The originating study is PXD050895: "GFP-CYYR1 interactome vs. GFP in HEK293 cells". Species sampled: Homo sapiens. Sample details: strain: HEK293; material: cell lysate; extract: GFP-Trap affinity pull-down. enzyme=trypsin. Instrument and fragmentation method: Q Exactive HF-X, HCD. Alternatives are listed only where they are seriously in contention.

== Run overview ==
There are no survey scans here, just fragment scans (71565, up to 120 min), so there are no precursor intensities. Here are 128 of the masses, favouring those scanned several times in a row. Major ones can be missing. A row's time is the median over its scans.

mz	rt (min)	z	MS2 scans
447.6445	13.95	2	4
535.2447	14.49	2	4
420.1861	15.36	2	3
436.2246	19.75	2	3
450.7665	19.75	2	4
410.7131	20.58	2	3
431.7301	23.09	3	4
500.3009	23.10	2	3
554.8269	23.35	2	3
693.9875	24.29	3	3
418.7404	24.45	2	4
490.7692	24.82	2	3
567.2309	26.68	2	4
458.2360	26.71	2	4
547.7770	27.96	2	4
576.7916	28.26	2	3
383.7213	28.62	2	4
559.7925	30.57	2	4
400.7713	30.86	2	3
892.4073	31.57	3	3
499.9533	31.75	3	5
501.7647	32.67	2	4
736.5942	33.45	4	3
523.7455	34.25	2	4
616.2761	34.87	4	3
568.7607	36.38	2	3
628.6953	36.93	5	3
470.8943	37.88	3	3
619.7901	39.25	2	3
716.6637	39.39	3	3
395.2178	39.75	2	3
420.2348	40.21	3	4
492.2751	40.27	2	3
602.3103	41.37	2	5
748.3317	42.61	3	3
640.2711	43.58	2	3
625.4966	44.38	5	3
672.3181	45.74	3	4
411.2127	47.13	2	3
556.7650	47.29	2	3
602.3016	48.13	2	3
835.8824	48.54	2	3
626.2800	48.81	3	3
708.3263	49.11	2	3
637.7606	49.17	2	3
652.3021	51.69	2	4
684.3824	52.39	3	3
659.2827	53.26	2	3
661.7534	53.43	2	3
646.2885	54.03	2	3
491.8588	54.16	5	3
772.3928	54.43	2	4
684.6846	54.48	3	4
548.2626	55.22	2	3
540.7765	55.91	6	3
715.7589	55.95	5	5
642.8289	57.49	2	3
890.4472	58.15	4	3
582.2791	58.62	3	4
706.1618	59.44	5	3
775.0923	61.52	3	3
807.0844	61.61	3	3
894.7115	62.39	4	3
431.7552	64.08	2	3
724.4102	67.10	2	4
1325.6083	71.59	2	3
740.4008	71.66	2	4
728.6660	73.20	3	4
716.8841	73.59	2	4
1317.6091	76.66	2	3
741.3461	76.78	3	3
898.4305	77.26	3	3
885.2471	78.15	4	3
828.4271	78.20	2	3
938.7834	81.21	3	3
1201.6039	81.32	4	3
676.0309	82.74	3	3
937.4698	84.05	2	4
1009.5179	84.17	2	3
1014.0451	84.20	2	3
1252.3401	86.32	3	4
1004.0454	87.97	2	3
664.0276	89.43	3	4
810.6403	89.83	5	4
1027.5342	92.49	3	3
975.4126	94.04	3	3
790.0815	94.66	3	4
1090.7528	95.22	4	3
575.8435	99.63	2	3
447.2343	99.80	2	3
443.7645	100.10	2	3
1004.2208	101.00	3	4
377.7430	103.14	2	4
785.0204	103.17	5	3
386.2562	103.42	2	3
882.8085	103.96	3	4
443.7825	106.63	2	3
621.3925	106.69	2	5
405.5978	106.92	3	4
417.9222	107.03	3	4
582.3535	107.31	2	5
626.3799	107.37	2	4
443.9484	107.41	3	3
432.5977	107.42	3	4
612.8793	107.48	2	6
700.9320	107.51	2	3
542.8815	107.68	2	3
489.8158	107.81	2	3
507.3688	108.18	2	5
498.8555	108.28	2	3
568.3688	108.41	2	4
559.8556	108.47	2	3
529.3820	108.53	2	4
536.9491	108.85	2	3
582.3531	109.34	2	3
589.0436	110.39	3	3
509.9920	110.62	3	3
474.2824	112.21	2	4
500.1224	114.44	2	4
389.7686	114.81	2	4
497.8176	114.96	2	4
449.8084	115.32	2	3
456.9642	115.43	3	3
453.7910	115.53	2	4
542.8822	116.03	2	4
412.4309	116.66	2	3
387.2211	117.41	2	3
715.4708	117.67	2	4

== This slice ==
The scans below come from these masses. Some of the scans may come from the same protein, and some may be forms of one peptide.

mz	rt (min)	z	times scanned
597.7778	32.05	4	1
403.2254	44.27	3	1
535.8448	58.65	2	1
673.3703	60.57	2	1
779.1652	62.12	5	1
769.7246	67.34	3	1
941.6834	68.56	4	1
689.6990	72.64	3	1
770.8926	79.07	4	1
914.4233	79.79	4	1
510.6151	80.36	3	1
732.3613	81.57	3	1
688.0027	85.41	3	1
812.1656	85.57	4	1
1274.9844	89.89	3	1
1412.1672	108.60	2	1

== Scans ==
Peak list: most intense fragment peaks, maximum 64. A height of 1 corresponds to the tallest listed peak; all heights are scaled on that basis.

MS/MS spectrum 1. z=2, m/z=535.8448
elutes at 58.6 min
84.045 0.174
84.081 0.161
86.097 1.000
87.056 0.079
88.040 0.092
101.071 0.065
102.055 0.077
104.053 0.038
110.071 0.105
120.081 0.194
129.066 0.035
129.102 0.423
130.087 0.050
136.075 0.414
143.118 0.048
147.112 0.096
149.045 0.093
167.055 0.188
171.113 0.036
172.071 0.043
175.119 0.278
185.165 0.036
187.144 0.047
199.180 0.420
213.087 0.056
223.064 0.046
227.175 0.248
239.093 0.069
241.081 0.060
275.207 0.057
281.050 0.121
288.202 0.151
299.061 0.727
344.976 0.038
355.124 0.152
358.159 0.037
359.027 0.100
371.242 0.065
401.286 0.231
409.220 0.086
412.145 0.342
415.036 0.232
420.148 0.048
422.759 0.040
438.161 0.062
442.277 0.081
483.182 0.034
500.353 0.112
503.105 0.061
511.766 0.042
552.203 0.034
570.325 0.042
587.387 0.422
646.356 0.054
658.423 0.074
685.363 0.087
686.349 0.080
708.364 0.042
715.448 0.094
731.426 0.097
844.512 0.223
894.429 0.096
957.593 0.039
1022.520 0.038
Peak identities:
  84.045 immonium E-H2O
  84.081 immonium K-NH3
  86.097 immonium L/I
  88.040 immonium D
  102.055 immonium E
  129.102 y(1)-H2O
  130.087 y(1)-NH3
  147.112 y(1)
  199.180 a(2)
  227.175 b(2)
  275.207 y(2)
  358.159 int(LED)
  422.759 y(7)++
  731.426 y(6)
  844.512 y(7)
  957.593 y(8)
Suggested sequence: LLLEDLVKK (high)
From: Acetyl-CoA carboxylase 1 (ACACA, Q13085)

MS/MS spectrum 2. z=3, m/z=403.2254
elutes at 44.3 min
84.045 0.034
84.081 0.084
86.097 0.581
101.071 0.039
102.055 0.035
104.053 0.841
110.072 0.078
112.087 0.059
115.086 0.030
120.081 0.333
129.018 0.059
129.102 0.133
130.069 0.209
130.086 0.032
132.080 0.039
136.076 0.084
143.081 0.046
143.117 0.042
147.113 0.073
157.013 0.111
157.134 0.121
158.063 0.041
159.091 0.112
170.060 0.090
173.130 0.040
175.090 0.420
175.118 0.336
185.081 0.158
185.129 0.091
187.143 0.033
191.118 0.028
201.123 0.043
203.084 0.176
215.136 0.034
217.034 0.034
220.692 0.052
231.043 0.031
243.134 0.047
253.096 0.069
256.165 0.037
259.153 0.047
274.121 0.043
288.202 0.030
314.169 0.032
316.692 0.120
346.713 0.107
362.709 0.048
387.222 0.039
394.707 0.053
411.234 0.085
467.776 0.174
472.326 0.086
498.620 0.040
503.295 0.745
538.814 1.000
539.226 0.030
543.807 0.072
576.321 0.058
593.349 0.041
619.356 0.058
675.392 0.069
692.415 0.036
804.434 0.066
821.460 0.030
Peak identities:
  84.045 immonium E-H2O
  86.097 immonium L/I
  102.055 immonium E
  104.053 immonium M
  112.087 immonium R-NH3
  115.086 int(AA-CO)
  136.076 immonium Y
  143.081 int(AA)
  157.134 int(AL-CO)
  175.090 a(2)
  175.118 y(1)
  185.129 int(AL)
  203.084 b(2)
  215.136 int(LE-CO)
  243.134 int(LE)
  256.165 int(AAL)
  274.121 b(3)
  314.169 int(ALE)
  346.713 y(5)++
  411.234 y(6)++
  467.776 y(7)++
  503.295 y(8)++
  538.814 y(9)++
  576.321 y(4)-NH3
  593.349 y(4)
  675.392 y(5)-NH3
  692.415 y(5)
  804.434 y(6)-NH3
  821.460 y(6)
Suggested sequence: MAALEVYVRR (high)
From: Acetyl-CoA carboxylase 1 (ACACA, Q13085)

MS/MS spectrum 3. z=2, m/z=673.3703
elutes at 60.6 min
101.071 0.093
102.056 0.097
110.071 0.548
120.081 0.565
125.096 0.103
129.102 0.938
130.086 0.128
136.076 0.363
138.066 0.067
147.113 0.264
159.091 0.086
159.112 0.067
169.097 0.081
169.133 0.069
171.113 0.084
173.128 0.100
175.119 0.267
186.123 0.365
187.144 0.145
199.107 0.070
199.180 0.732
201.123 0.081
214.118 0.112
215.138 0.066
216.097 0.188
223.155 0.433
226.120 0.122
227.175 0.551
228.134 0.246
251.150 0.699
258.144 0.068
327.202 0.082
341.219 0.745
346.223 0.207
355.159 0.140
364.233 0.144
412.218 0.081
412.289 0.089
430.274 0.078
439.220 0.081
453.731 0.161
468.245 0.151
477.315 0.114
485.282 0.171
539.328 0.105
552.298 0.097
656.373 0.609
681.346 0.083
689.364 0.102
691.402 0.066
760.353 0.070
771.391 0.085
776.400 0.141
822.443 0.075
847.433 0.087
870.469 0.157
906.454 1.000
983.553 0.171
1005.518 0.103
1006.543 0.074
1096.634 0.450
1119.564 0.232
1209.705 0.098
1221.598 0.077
Peak identities:
  101.071 immonium Q
  102.056 immonium E
  129.102 y(1)-H2O
  130.086 y(1)-NH3
  136.076 immonium Y
  147.113 y(1)
  199.180 a(2)
  227.175 b(2)
  258.144 y(2)-H2O
  327.202 int(LNV)
  341.219 b(3)
  355.159 int(PQE)
  439.220 y(3)
  453.731 y(7)++
  468.245 int(PQEL)
  552.298 y(4)
  681.346 y(5)
  760.353 int(PQELYE)
  906.454 y(7)
  1005.518 y(8)
  1119.564 y(9)
Suggested sequence: ILNVPQELYEK (high)
From: Acetyl-CoA carboxylase 1 (ACACA, Q13085)
Apparently also in the isolation window: HLLLVDPEGVVR, 2+, precursor 673.89. Ions: y(1) 175.119, b(2) 251.150, b(3) 364.233, y(4) 430.274, b(4) 477.315, y(6) 656.373, y(8) 870.469, y(9) 983.553, y(10) 1096.634

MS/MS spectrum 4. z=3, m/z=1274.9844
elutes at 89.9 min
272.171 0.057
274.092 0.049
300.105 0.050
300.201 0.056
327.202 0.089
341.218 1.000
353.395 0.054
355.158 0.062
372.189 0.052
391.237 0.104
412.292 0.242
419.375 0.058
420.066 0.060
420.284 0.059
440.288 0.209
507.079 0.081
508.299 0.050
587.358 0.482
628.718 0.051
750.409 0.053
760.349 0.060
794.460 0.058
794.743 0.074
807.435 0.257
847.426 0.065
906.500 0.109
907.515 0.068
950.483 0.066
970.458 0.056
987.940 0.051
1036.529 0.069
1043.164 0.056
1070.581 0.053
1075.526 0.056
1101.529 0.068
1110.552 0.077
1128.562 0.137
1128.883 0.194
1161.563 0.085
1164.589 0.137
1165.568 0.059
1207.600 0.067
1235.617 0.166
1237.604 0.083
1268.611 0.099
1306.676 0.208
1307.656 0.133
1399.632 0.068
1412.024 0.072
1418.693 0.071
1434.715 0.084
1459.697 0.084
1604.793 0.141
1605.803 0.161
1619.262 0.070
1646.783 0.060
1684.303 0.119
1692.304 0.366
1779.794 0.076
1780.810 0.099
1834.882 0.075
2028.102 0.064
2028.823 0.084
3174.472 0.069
Peak identities:
  327.202 int(LNV)
  341.218 b(3)
  355.158 int(PQE)
  391.237 y(3)
  412.292 a(4)
  440.288 b(4)
  587.358 y(5)
  750.409 y(6)
  760.349 int(PQELYE)
  807.435 y(7)
  906.500 y(8)
  907.515 b(8)
  1070.581 b(9)
  1101.529 b(19)-NH3++
  1164.589 y(10)
  1235.617 y(11)
  1306.676 y(12)
  1434.715 y(13)
  1604.793 y(15)
  1605.803 y(15) 13C
  1692.304 y(30)++
  1834.882 y(17)
Suggested sequence: ILNVPQELYEKGYVKDVDDGLQAAEEVGYPVMIK (fairly high)
From: Acetyl-CoA carboxylase 1 (ACACA, Q13085)

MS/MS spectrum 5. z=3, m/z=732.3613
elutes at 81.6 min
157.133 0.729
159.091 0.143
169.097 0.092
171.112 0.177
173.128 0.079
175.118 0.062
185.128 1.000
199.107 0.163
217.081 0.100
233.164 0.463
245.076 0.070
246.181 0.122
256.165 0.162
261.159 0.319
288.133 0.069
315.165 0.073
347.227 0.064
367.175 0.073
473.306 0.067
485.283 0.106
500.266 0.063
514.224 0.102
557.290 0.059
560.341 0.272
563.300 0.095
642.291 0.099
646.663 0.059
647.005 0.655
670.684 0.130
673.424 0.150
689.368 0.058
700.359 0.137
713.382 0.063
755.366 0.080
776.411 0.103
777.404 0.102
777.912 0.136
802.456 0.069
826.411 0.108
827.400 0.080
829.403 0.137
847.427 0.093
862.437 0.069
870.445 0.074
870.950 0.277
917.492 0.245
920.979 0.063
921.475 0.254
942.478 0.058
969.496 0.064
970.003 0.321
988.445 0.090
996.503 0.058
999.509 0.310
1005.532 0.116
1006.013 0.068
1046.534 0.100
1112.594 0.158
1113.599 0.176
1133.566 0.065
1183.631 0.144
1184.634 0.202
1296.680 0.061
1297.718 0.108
Peak identities:
  233.164 a(2)
  246.181 y(2)
  261.159 b(2)
  473.306 y(4)
  560.341 y(5)
  673.424 y(6)
  802.456 y(7)
  917.492 y(8)
  1046.534 y(9)
  1133.566 y(10)
Suggested sequence: FIIGSVSEDNSEDEISNLVK (fairly high)
From: Acetyl-CoA carboxylase 1 (ACACA, Q13085)

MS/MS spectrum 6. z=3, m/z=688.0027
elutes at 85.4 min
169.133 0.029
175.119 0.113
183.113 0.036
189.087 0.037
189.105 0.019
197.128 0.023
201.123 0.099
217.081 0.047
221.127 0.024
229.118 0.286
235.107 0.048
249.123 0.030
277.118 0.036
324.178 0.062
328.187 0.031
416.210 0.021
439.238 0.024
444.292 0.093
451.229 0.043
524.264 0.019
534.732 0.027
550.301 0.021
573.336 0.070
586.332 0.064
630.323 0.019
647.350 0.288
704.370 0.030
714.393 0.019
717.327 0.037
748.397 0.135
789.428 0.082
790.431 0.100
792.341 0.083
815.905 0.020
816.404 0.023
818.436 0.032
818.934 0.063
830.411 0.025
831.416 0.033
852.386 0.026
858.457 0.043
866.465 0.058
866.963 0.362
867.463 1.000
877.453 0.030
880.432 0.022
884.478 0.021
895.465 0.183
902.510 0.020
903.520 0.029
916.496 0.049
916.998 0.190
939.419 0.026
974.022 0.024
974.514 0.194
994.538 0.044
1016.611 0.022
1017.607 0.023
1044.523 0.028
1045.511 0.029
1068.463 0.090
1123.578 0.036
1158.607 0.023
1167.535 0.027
Peak identities:
  175.119 y(1)
  189.087 a(2)
  217.081 b(2)
  324.178 y(5)++
  416.210 b(4)
  451.229 y(3)
  534.732 b(9)++
  550.301 y(4)
  630.323 y(5)-NH3
  647.350 y(5)
  748.397 y(6)
  877.453 y(7)-H2O
  895.465 y(7)
  939.419 b(8)
  994.538 y(8)
  1068.463 b(9)
  1123.578 y(9)
  1167.535 b(10)
Suggested sequence: SEAKDNFFEVFTPVFER (high)
From: DnaJ homolog subfamily C member 2 (DNAJC2, Q99543)
Apparently also in the isolation window: IDVPANRYDLLCLEGLVR, 3+, precursor 687.04. Ions: b(2) 229.118, b(3) 328.187, y(4) 444.292, y(5) 573.336, y(7) 789.428, y(8) 902.510

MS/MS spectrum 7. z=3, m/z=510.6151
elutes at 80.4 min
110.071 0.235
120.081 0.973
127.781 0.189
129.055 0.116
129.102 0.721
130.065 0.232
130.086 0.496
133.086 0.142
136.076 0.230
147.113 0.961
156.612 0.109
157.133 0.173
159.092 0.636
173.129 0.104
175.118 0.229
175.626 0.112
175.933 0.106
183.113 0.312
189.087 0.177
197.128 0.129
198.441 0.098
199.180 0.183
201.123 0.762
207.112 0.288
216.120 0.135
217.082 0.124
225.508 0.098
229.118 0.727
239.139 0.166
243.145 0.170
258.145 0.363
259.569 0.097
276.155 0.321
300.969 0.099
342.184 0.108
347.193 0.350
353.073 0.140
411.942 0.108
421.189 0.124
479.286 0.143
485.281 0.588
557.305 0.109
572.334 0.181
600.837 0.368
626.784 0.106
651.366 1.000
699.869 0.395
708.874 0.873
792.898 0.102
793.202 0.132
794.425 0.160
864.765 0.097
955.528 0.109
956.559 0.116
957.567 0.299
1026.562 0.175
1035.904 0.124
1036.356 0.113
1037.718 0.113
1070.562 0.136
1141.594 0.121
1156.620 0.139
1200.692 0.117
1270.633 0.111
Peak identities:
  129.102 y(1)-H2O
  130.086 y(1)-NH3
  147.113 y(1)
  159.092 immonium W
  189.087 int(DT-CO)
  201.123 a(2)
  217.082 int(DT)
  229.118 b(2)
  258.145 y(2)-H2O
  276.155 y(2)
  347.193 y(3)
  479.286 y(8)++
  572.334 y(9)++
  600.837 y(10)++
  651.366 y(11)++
  699.869 y(12)-H2O++
  708.874 y(12)++
  957.567 y(8)
  1070.562 b(9)
  1200.692 y(10)
Suggested sequence: IDTGWLDRLIAEK (high)
From: Acetyl-CoA carboxylase 1 (ACACA, Q13085)

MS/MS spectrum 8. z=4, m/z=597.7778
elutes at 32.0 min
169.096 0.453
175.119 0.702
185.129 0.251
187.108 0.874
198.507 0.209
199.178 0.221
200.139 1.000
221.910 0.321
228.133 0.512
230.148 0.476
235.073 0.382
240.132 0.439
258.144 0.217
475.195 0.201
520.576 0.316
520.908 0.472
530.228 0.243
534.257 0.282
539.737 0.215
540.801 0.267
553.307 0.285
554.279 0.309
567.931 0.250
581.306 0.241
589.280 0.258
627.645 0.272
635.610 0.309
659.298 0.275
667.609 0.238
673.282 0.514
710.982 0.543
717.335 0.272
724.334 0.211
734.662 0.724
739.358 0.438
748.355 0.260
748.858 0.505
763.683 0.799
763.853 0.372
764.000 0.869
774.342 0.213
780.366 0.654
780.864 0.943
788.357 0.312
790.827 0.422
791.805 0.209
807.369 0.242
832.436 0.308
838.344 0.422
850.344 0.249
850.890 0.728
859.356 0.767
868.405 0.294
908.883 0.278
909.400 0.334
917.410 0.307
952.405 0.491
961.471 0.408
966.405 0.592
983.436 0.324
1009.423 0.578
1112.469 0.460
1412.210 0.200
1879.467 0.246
Peak identities:
  169.096 b(2)-H2O
  187.108 b(2)
  230.148 a(3)
  240.132 b(3)-H2O
  258.144 b(3)
  553.307 y(4)
  554.279 b(6)-H2O
  589.280 b(11)++
  673.282 y(17)+++
  710.982 y(18)+++
  734.662 y(19)+++
  739.358 y(6)
  763.683 y(20)+++
  790.827 y(13)++
  850.344 y(14)-H2O++
  859.356 y(14)++
  868.405 y(7)
  908.883 y(15)++
  909.400 b(17)-H2O++
  952.405 y(16)++
  966.405 y(8)-NH3
  983.436 y(8)
  1009.423 y(17)++
  1112.469 y(9)
Suggested sequence: VSALNSVHCEHVEDEGESRYK (high)
From: Acetyl-CoA carboxylase 1 (ACACA, Q13085)

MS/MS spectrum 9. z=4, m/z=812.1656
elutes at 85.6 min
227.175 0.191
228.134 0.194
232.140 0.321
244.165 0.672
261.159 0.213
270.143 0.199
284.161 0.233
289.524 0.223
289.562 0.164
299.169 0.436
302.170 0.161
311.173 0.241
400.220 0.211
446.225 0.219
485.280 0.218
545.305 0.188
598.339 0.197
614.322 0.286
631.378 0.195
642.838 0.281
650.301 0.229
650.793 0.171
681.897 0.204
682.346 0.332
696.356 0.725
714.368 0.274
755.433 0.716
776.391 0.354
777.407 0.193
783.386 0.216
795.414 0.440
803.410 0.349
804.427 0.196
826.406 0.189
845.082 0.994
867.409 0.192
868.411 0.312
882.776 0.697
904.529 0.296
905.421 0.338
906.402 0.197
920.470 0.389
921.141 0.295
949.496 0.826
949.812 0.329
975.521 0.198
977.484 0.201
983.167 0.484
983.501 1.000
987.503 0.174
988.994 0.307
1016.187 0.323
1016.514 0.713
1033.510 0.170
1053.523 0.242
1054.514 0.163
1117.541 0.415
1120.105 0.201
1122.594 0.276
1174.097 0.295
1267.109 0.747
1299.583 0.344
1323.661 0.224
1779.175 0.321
Peak identities:
  232.140 y(2)
  284.161 int(TSL-H2O)
  299.169 b(3)
  302.170 int(TSL)
  400.220 b(4)
  485.280 int(QSRL)
  545.305 y(5)
  845.082 y(23)+++
  882.776 y(24)+++
  905.421 y(8)
  920.470 y(25)+++
  983.167 y(27)+++
  983.501 y(27)+++ 13C
  988.994 y(18)++
  1016.187 y(28)+++
  1016.514 y(28)+++ 13C
  1033.510 y(9)
  1053.523 y(19)++
  1117.541 y(20)++
  1174.097 y(21)++
  1267.109 y(23)++
  1323.661 y(24)++
Suggested sequence: AQVTSLLGELQESQSRLEAATKECQALEGR (fairly high)
From: NF-kappa-B essential modulator (IKBKG, Q9Y6K9)

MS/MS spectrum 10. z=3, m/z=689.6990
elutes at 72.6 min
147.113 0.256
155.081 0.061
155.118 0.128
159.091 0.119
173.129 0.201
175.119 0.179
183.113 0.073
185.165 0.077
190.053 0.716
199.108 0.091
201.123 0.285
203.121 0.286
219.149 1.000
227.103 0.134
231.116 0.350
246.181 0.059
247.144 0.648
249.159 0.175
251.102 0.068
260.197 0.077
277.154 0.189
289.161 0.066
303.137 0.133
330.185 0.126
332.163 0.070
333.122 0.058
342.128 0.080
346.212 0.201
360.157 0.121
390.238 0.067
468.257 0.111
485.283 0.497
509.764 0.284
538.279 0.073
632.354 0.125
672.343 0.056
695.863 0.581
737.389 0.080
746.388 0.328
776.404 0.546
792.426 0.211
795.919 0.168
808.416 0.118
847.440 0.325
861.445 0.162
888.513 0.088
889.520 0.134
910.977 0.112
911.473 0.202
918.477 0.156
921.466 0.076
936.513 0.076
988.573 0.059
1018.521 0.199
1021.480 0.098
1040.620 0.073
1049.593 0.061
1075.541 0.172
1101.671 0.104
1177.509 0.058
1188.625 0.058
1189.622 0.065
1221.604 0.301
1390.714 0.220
Peak identities:
  147.113 y(1)
  219.149 a(2)
  247.144 b(2)
  260.197 y(2)
  330.185 int(VVM)
  332.163 int(MVT)
  342.128 int(PED)
  346.212 b(3)
  695.863 y(12)++
  737.389 y(6)
  746.388 y(13)++
  795.919 y(14)++
  808.416 y(7)
  861.445 y(15)++
  910.977 y(16)++
  911.473 y(16)++ 13C
  936.513 y(8)
  1049.593 y(9)
  1390.714 y(12)
Suggested sequence: FVVMVTPEDLKANAEYIK (high)
From: Acetyl-CoA carboxylase 1 (ACACA, Q13085) (or a close relative)

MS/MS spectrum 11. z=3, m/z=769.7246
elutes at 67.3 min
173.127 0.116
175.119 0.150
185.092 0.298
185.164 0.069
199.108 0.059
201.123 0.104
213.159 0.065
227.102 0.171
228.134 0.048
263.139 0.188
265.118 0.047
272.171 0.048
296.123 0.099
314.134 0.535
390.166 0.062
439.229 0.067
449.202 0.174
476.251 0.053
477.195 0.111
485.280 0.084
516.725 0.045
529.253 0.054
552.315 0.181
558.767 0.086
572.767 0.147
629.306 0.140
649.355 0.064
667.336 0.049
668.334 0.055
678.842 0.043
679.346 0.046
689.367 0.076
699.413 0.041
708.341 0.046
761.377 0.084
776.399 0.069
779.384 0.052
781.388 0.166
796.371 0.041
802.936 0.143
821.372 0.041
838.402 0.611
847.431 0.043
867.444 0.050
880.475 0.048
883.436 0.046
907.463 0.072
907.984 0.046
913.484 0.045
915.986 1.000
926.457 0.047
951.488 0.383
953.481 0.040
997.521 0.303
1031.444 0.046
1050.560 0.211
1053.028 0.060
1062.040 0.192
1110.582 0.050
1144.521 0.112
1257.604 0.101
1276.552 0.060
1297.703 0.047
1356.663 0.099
Peak identities:
  175.119 y(1)
  185.092 b(2)
  185.164 int(IV-CO)
  199.108 int(PE-CO)
  213.159 int(IV)
  227.102 int(PE)
  265.118 int(TY)
  296.123 b(3)-H2O
  314.134 b(3)
  390.166 int(PEY)
  439.229 y(3)
  449.202 a(4)
  476.251 y(8)++
  477.195 b(4)
  552.315 y(4)
  572.767 b(10)++
  629.306 b(11)++
  667.336 y(5)
  668.334 int(PEGRDI)
  678.842 b(12)++
  679.346 b(12)++ 13C
  781.388 y(6)
  802.936 y(14)++
  821.372 y(7)-NH3
  838.402 y(7)
  907.463 y(16)-NH3++
  915.986 y(16)++
  926.457 b(17)-NH3++
  951.488 y(8)
  997.521 y(17)++
  1031.444 b(9)
  1050.560 y(9)
  1053.028 y(18)-H2O++
  1062.040 y(18)++
  1110.582 y(19)++
  1144.521 b(10)
  1257.604 b(11)
  1356.663 b(12)
Suggested sequence: SPEYPEGRDIIVIGNDITYR (high)
From: Acetyl-CoA carboxylase 1 (ACACA, Q13085)

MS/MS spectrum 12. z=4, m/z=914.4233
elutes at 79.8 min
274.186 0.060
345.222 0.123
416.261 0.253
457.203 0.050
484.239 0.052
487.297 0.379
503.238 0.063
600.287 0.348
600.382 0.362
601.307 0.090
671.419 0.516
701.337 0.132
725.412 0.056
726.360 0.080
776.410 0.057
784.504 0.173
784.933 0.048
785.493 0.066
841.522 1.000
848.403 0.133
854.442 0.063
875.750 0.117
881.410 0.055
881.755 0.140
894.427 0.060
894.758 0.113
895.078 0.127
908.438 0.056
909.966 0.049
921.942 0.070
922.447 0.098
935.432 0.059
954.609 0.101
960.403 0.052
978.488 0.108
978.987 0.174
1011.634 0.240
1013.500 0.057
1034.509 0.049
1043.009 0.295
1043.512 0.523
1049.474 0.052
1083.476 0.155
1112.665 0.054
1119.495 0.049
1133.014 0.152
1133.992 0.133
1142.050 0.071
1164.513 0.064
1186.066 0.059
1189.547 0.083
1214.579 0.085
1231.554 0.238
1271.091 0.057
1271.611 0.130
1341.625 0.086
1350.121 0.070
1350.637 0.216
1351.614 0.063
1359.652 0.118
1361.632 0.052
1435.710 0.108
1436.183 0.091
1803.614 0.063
Peak identities:
  503.238 y(4)
  600.287 y(5)
  701.337 y(6)
  848.403 y(7)
  935.432 y(8)
  1049.474 y(9)
  1083.476 b(20)++
  1133.014 b(21)++
  1164.513 y(10)
  1189.547 b(22)++
  1351.614 b(25)-H2O++
  1436.183 y(26)-NH3++
Suggested sequence: MSFSSNLNHYGMTHVASVSDVLLDNSFTPPCQR (fairly high)
From: Acetyl-CoA carboxylase 1 (ACACA, Q13085)
Apparently also in the isolation window: MIEDAERDGTLKPGDTIIEPTSGNTGIGLALAAAVR, 4+, precursor 913.98. Ions: y(2) 274.186, y(3) 345.222, y(4) 416.261, y(5) 487.297, y(6) 600.382, y(7) 671.419, y(8) 784.504, y(9) 841.522, y(10) 954.609, b(8) 960.403, b(11) 1231.554, b(12) 1359.652

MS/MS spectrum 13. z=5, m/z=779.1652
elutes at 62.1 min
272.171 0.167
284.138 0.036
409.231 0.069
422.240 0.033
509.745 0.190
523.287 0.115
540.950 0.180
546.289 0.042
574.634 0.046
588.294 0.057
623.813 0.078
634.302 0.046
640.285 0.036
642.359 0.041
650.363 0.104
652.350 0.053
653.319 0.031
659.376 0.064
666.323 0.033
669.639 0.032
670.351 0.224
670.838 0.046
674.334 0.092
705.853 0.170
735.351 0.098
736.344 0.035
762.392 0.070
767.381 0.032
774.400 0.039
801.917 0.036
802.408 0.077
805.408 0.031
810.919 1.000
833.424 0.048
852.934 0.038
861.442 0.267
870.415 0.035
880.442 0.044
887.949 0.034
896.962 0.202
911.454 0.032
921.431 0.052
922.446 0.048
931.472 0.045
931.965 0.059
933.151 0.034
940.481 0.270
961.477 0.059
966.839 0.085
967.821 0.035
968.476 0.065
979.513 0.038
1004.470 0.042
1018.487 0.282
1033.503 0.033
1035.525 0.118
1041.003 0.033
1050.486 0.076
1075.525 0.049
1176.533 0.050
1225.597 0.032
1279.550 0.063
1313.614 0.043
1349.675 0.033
Peak identities:
  509.745 y(8)++
  588.294 b(11)++
  623.813 b(12)++
  634.302 y(5)
  650.363 b(6)
  674.334 b(13)++
  735.351 y(6)
  921.431 y(7)
  1018.487 y(8)
  1075.525 b(20)++
  1313.614 b(24)++
Suggested sequence: KEHGVVPQADNATPSERFEGPYTDFTPWTTEEQK (fairly high)
From: DnaJ homolog subfamily C member 2 (DNAJC2, Q99543)

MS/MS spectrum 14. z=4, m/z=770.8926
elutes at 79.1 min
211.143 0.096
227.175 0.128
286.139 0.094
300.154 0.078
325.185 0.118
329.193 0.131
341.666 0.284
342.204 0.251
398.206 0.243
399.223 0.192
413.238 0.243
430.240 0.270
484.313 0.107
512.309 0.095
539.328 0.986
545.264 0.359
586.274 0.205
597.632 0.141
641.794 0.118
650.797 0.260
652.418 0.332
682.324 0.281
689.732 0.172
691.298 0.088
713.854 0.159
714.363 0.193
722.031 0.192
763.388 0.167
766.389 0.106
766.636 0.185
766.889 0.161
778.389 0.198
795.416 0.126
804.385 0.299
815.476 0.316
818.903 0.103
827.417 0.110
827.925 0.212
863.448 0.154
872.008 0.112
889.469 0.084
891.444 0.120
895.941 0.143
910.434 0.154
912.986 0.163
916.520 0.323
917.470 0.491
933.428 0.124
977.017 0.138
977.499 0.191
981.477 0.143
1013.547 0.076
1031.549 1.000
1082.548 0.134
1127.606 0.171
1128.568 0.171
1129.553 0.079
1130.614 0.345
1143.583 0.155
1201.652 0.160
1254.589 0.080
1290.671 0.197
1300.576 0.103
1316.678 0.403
Peak identities:
  211.143 int(IP)
  227.175 int(LI)
  300.154 int(ADL)
  329.193 y(3)
  341.666 y(6)++
  398.206 y(7)++
  430.240 y(4)
  545.264 y(5)
  597.632 y(16)+++
  682.324 y(6)
  691.298 b(5)
  713.854 y(13)++
  714.363 b(11)++
  722.031 y(19)+++
  763.388 y(14)++
  766.389 precursor-H2O++++
  766.636 precursor-NH3++++
  766.889 precursor-NH3++++ 13C
  778.389 b(12)++
  795.416 y(7)
  804.385 b(6)
  818.903 y(15)-NH3++
  827.417 y(15)++
  827.925 b(13)++
  863.448 b(14)++
  889.469 y(23)+++
  895.941 y(16)++
  910.434 y(8)
  912.986 b(15)++
  917.470 b(7)
  977.017 b(16)++
  981.477 y(9)
  1082.548 y(19)++
  1127.606 b(9)
  1143.583 b(19)++
  1290.671 b(10)
Suggested sequence: EREEFLIPIYHQVAVQFADLHDTPGR (high)
From: Acetyl-CoA carboxylase 1 (ACACA, Q13085)

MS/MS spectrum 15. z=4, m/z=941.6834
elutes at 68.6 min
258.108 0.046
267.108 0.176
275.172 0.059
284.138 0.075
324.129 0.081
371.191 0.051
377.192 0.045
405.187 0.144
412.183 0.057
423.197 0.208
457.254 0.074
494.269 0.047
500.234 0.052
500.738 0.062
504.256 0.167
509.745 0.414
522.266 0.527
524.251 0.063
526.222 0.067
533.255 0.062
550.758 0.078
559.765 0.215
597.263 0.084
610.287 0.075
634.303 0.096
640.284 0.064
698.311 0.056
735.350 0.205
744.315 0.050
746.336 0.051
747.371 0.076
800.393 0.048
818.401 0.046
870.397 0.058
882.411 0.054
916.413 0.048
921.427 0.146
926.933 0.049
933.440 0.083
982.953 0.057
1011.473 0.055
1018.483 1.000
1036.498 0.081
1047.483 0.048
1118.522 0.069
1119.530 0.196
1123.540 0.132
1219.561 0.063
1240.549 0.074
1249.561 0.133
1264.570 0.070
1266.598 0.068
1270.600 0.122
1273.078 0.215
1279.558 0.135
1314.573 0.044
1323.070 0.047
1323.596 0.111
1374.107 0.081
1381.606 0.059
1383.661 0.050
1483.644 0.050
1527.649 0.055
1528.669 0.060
Compared with scan 13, this peptide measures about 128.09 Da lighter. Recurring here: scan 13's y(5), y(6), y(7), y(8) and y(8)++. Shifted by that mass, divided by the ion's charge: that scan's b(6) to 522.266 (b(5) here), b(12)++ to 559.765 (b(11)++ here), b(13)++ to 610.287 (b(12)++ here), b(20)++ to 1011.473 (b(19)++ here), b(24)++ to 1249.561 (b(23)++ here).
Peak identities:
  258.108 int(EQ)
  267.108 b(2)
  275.172 y(2)
  284.138 int(PW)
  324.129 b(3)
  405.187 b(4)-H2O
  412.183 int(PQAD)
  423.197 b(4)
  494.269 a(5)
  500.738 y(8)-H2O++
  504.256 b(5)-H2O
  509.745 y(8)++
  522.266 b(5)
  526.222 int(PQADN)
  533.255 y(4)
  550.758 b(11)-H2O++
  559.765 b(11)++
  597.263 int(PQADNA)
  610.287 b(12)++
  634.303 y(5)
  735.350 y(6)
  744.315 int(PWTTEE)
  747.371 b(7)
  916.413 b(9)-NH3
  921.427 y(7)
  933.440 b(9)
  982.953 b(18)++
  1011.473 b(19)++
  1018.483 y(8)
  1047.483 b(10)
  1118.522 b(11)
  1119.530 y(9)
  1219.561 b(12)
  1240.549 b(23)-H2O++
  1249.561 b(23)++
  1264.570 y(21)-NH3++
  1266.598 y(10)
  1273.078 y(21)++
  1314.573 b(24)-NH3++
  1323.596 y(22)++
Suggested sequence: EHGVVPQADNATPSERFEGPYTDFTPWTTEEQK (high)
From: DnaJ homolog subfamily C member 2 (DNAJC2, Q99543)

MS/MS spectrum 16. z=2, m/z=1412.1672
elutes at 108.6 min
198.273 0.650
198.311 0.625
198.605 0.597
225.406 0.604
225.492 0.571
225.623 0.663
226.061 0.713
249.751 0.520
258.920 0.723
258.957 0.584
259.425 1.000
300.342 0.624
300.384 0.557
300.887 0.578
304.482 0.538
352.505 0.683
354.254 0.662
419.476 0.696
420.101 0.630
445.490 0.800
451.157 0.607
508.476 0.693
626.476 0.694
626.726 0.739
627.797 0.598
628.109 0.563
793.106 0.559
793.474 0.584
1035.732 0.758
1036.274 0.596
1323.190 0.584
Peak identities: none
Suggested sequence: no reliable match

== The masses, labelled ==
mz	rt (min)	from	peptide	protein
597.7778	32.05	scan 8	VSALNSVHCEHVEDEGESRYK	ACACA
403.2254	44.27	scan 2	MAALEVYVRR	ACACA
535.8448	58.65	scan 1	LLLEDLVKK	ACACA
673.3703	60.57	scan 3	ILNVPQELYEK	ACACA
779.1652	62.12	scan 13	KEHGVVPQADNATPSERFEGPYTDFTPWTTEEQK	DNAJC2
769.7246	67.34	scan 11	SPEYPEGRDIIVIGNDITYR	ACACA
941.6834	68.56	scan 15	EHGVVPQADNATPSERFEGPYTDFTPWTTEEQK	DNAJC2
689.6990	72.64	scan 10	FVVMVTPEDLKANAEYIK	ACACA (or a close relative)
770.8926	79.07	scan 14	EREEFLIPIYHQVAVQFADLHDTPGR	ACACA
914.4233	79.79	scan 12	MSFSSNLNHYGMTHVASVSDVLLDNSFTPPCQR	ACACA
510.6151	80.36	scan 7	IDTGWLDRLIAEK	ACACA
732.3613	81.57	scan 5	FIIGSVSEDNSEDEISNLVK	ACACA
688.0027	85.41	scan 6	SEAKDNFFEVFTPVFER	DNAJC2
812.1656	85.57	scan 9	AQVTSLLGELQESQSRLEAATKECQALEGR	IKBKG
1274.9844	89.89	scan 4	ILNVPQELYEKGYVKDVDDGLQAAEEVGYPVMIK	ACACA
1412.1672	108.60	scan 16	unlabelled	-

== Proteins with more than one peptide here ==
- Scans 1, 2, 3, 4, 5, 7, 8, 10, 11, 12 and 14: 11 peptides of Acetyl-CoA carboxylase 1 (ACACA, Q13085). These scans cover residues 19-38, 153-170, 278-311, 608-620, 1147-1156, 1200-1232, 1668-1687, 1761-1781, 2170-2195 and 2222-2230 of its 2346 residues. 1 of the peptides could also come from a close relative.
- Scans 6, 13 and 15: 3 peptides of DnaJ homolog subfamily C member 2 (DNAJC2, Q99543). These scans cover residues 172-188 and 527-560 of its 621 residues.